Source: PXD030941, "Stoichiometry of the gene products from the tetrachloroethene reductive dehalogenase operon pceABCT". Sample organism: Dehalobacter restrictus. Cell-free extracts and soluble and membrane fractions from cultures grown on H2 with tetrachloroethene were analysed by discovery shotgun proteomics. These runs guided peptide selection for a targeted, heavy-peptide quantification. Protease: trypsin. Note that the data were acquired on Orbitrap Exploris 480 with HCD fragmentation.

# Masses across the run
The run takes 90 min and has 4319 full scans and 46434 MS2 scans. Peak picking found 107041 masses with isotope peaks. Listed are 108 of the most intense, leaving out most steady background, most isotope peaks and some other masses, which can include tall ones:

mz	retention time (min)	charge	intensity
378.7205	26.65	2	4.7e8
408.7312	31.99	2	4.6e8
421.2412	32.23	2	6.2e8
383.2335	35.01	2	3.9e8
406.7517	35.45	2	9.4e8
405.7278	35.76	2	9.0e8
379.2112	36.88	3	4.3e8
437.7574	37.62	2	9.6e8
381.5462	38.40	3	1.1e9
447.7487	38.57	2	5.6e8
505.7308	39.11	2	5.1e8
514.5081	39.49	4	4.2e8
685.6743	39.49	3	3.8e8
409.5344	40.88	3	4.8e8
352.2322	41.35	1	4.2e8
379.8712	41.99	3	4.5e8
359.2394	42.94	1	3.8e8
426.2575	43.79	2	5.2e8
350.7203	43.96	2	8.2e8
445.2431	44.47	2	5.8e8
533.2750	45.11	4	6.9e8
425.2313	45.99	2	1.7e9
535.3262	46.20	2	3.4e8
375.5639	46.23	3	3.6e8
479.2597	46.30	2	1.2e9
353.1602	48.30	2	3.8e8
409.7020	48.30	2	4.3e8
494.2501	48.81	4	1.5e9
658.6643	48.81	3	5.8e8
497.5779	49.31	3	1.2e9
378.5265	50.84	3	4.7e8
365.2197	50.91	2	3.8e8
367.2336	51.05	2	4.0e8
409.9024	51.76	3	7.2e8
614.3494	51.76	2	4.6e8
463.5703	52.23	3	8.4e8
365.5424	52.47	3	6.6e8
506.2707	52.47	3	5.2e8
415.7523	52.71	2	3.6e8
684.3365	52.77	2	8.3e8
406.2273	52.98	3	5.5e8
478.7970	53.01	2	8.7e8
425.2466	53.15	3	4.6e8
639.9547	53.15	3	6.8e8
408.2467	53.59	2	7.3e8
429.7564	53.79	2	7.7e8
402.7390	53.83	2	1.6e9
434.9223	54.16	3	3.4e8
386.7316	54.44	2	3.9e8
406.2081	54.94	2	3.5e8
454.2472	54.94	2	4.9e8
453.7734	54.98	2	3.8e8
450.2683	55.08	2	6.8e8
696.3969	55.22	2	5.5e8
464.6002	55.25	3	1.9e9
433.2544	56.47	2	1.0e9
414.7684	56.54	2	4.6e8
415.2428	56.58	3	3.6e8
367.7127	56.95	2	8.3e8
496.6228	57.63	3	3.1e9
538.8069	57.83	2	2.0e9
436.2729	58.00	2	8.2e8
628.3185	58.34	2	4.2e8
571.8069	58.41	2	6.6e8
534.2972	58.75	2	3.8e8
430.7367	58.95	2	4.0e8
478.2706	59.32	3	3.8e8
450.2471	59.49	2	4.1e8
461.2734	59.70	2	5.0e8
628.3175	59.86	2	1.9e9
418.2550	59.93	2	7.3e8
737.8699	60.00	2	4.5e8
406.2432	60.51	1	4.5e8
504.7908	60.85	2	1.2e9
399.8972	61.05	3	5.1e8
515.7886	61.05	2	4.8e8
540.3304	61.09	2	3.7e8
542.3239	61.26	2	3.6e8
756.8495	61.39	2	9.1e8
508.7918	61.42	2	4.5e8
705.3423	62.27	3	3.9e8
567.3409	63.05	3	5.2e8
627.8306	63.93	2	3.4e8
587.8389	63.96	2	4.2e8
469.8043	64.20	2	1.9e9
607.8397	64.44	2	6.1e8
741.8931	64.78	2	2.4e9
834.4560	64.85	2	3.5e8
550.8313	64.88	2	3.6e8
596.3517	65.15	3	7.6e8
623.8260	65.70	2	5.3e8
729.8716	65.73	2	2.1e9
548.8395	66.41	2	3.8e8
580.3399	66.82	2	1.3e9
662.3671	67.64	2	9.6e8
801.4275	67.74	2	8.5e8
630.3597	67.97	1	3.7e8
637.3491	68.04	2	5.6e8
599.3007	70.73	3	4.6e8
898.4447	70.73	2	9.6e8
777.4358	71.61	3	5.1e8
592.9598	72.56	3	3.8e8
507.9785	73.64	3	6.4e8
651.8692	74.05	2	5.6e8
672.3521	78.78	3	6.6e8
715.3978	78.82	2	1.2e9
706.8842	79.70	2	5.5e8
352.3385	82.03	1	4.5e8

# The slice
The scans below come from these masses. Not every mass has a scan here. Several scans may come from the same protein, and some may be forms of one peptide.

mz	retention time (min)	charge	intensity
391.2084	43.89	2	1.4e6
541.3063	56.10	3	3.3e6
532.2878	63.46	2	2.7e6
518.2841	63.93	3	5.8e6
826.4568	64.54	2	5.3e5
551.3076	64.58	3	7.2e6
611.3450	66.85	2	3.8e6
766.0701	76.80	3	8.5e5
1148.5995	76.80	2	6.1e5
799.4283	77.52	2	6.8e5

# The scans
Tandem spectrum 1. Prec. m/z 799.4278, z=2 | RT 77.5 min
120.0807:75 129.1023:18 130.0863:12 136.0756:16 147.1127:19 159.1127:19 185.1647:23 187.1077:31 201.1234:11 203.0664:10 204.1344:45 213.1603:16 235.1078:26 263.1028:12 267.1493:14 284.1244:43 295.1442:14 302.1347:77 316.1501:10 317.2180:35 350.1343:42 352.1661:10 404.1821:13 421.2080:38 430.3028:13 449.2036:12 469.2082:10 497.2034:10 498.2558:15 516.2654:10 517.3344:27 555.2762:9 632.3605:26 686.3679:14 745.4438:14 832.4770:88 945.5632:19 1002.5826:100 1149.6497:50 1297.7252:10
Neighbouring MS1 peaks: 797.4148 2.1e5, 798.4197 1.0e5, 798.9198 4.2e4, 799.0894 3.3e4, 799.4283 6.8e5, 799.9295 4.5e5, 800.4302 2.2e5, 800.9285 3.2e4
Peaks accounted for:
- 147.1127: y1
- 204.1344: y2
- 317.2180: y3
- 430.3028: y4
- 517.3344: y5
- 632.3605: y6
- 745.4438: y7
- 832.4770: y8
- 945.5632: y9
- 1002.5826: y10
- 1149.6497: y11
- 187.1077: b2
- 302.1347: b3
- 449.2036: b4
- 129.1023: y1-H2O
- 130.0863: y1-NH3
- 284.1244: b3-H2O
- 159.1127: a2
- 421.2080: a4
- 201.1234: internal IS
- 203.0664: internal SD
- 235.1078: internal DF-CO
- 263.1028: internal DF
- 267.1493: internal FF-CO
- 295.1442: internal FF
- 316.1501: internal SLD
- 350.1343: internal SDF
- 352.1661: internal FFG
- 497.2034: internal SDFF
- 120.0807: Imm-F
Putative IDs:
#1 VSDFFGISLDSLLGK - 99%

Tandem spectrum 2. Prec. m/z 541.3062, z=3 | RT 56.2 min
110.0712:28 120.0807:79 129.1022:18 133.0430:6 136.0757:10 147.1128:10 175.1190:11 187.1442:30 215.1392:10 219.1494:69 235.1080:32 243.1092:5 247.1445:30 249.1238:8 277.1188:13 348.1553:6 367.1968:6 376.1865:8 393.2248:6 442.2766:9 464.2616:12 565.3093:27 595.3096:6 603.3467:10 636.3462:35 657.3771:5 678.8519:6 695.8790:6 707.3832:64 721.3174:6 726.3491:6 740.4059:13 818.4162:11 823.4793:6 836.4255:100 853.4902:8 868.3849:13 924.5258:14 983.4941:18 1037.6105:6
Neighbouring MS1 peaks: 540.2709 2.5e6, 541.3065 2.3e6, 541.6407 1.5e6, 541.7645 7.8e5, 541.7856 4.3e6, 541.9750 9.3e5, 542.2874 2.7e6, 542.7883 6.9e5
Peaks accounted for:
- 175.1190: y1
- 603.3467: y5
- 740.4059: y6
- 853.4902: y7
- 924.5258: y8
- 1037.6105: y9
- 215.1392: b2
- 695.8790: y12-NH3^2+
- 187.1442: a2
- 110.0712: Imm-H
Putative IDs:
#1 ITQNQLALHLEVSR - 99%
Probable second peptide in the scan: VFEAATAFAR/2 at m/z 541.79, with b2 247.1445, b3 376.1865, y3 393.2248, y4 464.2616, y5 565.3093, y6 636.3462, y7 707.3832, y8 836.4255, y9 983.4941

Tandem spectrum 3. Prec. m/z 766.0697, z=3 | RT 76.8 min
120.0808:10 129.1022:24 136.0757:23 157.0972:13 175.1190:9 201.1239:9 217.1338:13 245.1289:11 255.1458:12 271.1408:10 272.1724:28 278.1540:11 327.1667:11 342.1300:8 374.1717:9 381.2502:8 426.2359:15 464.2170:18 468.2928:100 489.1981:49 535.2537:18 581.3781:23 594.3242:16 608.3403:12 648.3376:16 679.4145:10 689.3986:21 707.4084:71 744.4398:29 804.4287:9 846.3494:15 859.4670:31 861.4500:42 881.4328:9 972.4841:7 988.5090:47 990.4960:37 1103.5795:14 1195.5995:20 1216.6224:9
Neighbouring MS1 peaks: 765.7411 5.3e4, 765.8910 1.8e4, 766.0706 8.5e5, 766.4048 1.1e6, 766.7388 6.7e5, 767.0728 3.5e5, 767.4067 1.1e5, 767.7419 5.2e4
Peaks accounted for:
- 175.1190: y1
- 272.1724: y2
- 468.2928: y4
- 581.3781: y5
- 744.4398: y6
- 859.4670: y7
- 988.5090: y8
- 1216.6224: y10
- 426.2359: b5
- 594.3242: b7
- 707.4084: b8
- 1195.5995: b12
- 255.1458: y2-NH3
- 689.3986: b8-H2O
- 679.4145: a8
- 217.1338: internal PF-CO
- 245.1289: internal PF
- 327.1667: internal PAGT
- 374.1717: internal PFE
- 489.1981: internal PFED
- 120.0808: Imm-F
- 136.0757: Imm-Y
Putative IDs:
#1 VPAGTPAIPFEDIEDYLPVPR - 99%

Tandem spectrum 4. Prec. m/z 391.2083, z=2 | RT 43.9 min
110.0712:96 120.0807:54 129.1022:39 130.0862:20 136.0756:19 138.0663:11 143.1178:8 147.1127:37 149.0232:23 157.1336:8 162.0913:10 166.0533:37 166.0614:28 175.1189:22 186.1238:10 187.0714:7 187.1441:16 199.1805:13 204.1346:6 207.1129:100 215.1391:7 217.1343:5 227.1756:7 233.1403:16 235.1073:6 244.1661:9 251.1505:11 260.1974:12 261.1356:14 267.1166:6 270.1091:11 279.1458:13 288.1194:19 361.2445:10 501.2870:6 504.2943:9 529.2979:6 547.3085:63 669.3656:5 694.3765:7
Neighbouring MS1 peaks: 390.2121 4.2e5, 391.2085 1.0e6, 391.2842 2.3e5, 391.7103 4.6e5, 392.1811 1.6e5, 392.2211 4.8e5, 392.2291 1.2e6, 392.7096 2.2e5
Peaks accounted for:
- 147.1127: y1
- 260.1974: y2
- 361.2445: y3
- 547.3085: y5
- 694.3765: y6
- 235.1073: b2
- 129.1022: y1-H2O
- 130.0862: y1-NH3
- 529.2979: y5-H2O
- 207.1129: a2
- 270.1091: internal GET-H2O
- 288.1194: internal GET
- 120.0807: Imm-F
Putative IDs:
#1 SFGETLK - 85%

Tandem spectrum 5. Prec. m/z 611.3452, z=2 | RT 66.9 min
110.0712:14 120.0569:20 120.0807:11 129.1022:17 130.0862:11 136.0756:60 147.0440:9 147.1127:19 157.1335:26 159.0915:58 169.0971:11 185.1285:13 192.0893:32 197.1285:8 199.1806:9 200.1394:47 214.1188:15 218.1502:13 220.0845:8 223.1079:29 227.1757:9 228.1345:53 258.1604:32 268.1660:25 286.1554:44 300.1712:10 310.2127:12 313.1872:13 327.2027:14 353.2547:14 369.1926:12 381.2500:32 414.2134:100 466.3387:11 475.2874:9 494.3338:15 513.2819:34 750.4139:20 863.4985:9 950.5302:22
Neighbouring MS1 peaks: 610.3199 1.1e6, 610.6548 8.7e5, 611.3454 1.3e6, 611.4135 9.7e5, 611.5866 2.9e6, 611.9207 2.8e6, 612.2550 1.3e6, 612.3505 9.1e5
Peaks accounted for:
- 750.4139: y6
- 863.4985: y7
- 950.5302: y8
- 136.0756: Imm-Y
Putative IDs:
#1 SALSLYELGLR - 90%

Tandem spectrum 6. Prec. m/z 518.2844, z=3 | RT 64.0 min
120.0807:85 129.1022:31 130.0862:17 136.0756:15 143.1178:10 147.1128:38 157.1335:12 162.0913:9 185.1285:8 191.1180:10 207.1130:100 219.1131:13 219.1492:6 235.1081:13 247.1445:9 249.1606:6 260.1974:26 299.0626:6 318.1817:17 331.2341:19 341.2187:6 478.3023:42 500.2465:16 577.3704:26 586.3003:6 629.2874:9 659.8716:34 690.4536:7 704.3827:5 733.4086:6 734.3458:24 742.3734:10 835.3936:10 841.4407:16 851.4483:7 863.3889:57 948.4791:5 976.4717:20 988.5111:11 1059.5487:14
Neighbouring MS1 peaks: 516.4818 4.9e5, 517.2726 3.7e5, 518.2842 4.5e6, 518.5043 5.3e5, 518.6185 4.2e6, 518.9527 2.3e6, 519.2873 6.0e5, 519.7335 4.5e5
Peaks accounted for:
- 147.1128: y1
- 260.1974: y2
- 331.2341: y3
- 478.3023: y4
- 577.3704: y5
- 690.4536: y6
- 659.8716: y11^2+
- 733.4086: y12^2+
- 235.1081: b2
- 734.3458: b6
- 863.3889: b7
- 976.4717: b8
- 129.1022: y1-H2O
- 130.0862: y1-NH3
- 207.1130: a2
- 835.3936: a7
- 948.4791: a8
- 157.1335: internal AL-CO
- 185.1285: internal AL
- 191.1180: internal FA-CO
- 219.1131: internal FA
- 219.1492: internal FV-CO
- 247.1445: internal FV
- 318.1817: internal VFA
- 500.2465: internal VRED
- 120.0807: Imm-F
Putative IDs:
#1 SFVREDELVFALK - 99%

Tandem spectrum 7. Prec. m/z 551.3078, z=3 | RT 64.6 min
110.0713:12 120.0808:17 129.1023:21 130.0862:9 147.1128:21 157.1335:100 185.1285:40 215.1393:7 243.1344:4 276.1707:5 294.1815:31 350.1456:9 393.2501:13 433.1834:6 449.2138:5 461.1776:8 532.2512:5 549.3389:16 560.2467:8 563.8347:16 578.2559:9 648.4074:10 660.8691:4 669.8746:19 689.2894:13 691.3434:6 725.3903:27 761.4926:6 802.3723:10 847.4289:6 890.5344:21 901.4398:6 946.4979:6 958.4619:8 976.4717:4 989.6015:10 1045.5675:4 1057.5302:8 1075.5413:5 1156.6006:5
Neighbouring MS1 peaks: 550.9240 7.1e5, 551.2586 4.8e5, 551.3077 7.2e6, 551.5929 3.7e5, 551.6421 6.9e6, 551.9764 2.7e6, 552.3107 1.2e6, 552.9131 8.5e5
Peaks accounted for:
- 147.1128: y1
- 294.1815: y2
- 393.2501: y3
- 549.3389: y5
- 648.4074: y6
- 761.4926: y7
- 890.5344: y8
- 989.6015: y9
- 563.8347: y10^2+
- 669.8746: y12^2+
- 185.1285: b2
- 129.1023: y1-H2O
- 130.0862: y1-NH3
- 276.1707: y2-H2O
- 660.8691: y12-H2O^2+
- 725.3903: y13-H2O^2+
- 157.1335: a2
- 215.1393: internal LE-CO
- 243.1344: internal LE
- 350.1456: internal PDH
- 449.2138: internal PDHV
- 578.2559: internal PDHVE
- 691.3434: internal PDHVEI
- 110.0713: Imm-H
- 120.0808: Imm-F
Putative IDs:
#1 ALEPDHVEIVGVVFK - 99%

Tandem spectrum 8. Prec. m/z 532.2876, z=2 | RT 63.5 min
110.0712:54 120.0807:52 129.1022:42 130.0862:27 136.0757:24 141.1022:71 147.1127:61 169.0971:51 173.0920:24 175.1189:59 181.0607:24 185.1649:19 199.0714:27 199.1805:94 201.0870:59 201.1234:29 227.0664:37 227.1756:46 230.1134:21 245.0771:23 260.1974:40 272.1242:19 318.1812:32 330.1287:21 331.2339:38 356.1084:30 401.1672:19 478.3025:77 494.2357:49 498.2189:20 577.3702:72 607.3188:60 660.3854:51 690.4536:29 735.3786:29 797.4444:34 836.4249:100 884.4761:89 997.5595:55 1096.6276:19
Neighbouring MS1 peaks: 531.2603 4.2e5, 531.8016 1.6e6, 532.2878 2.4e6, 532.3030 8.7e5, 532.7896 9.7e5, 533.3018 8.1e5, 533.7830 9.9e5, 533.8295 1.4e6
Compared with scan 6, this peptide measures about 489.27 Da lighter. The peaks in common include that scan's y1, y2, y3, y4, y5 and y6. Shifted by that mass: that scan's b6 to 245.0771 (b2 here).
Peaks accounted for:
- 147.1127: y1
- 260.1974: y2
- 331.2339: y3
- 478.3025: y4
- 577.3702: y5
- 690.4536: y6
- 245.0771: b2
- 129.1022: y1-H2O
- 130.0862: y1-NH3
- 227.0664: b2-H2O
- 356.1084: b3-H2O
- 318.1812: internal VFA
- 120.0807: Imm-F
Putative IDs:
#1 EDELVFALK - 99%
Probable second peptide in the scan: LLTQLFGDR/2 at m/z 531.80, with y1 175.1189, b2 227.1756, y4 494.2357, y5 607.3188, y6 735.3786, y7 836.4249

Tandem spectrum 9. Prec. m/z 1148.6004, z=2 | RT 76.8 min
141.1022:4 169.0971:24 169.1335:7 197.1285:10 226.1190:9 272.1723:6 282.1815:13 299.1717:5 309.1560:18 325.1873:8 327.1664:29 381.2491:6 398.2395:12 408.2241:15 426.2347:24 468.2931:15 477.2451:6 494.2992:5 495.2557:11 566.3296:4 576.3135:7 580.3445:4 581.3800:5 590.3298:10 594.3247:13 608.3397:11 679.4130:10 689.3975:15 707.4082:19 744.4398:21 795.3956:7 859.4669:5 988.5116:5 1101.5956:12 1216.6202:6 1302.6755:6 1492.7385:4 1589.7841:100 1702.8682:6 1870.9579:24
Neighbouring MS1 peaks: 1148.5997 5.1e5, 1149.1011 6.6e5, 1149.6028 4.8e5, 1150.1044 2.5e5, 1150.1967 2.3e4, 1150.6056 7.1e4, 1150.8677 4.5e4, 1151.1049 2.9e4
The same neutral mass as scan 3, in a different charge state and at about the same time. Shared peaks include that scan's b8, y2, y4, y5, y6, y7, y8 and y10.
Peaks accounted for:
- 272.1723: y2
- 468.2931: y4
- 581.3800: y5
- 744.4398: y6
- 859.4669: y7
- 988.5116: y8
- 1101.5956: y9
- 1216.6202: y10
- 1492.7385: y12
- 1589.7841: y13
- 795.3956: y13^2+
- 1702.8682: y14
- 1870.9579: y16
- 197.1285: b2
- 325.1873: b4
- 426.2347: b5
- 594.3247: b7
- 707.4082: b8
- 408.2241: b5-H2O
- 576.3135: b7-H2O
- 689.3975: b8-H2O
- 169.1335: a2
- 398.2395: a5
- 566.3296: a7
- 679.4130: a8
- 141.1022: internal PA-CO
- 169.0971: internal PA
- 226.1190: internal PAG
- 282.1815: internal PAI
- 327.1664: internal PAGT
- 495.2557: internal PAGTPA
Putative IDs:
#1 VPAGTPAIPFEDIEDYLPVPR - 99%

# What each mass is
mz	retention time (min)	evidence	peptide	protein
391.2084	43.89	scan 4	SFGETLK	lexA
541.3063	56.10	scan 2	ITQNQLALHLEVSR	lexA
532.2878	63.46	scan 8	EDELVFALK	lexA
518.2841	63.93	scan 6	SFVREDELVFALK	lexA
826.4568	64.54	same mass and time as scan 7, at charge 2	ALEPDHVEIVGVVFK	lexA
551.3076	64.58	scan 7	ALEPDHVEIVGVVFK	lexA
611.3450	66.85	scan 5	SALSLYELGLR	lexA
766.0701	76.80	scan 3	VPAGTPAIPFEDIEDYLPVPR	lexA
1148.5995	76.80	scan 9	VPAGTPAIPFEDIEDYLPVPR	lexA
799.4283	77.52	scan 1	VSDFFGISLDSLLGK	lexA

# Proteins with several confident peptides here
- Scans 1, 2, 3, 4, 5, 6, 7, 8 and 9: 8 peptides of Repressor LexA (lexA, A0A857DGG8). These scans cover residues 2-8, 16-40, 50-64, 92-125 and 188-202 of its 208 residues.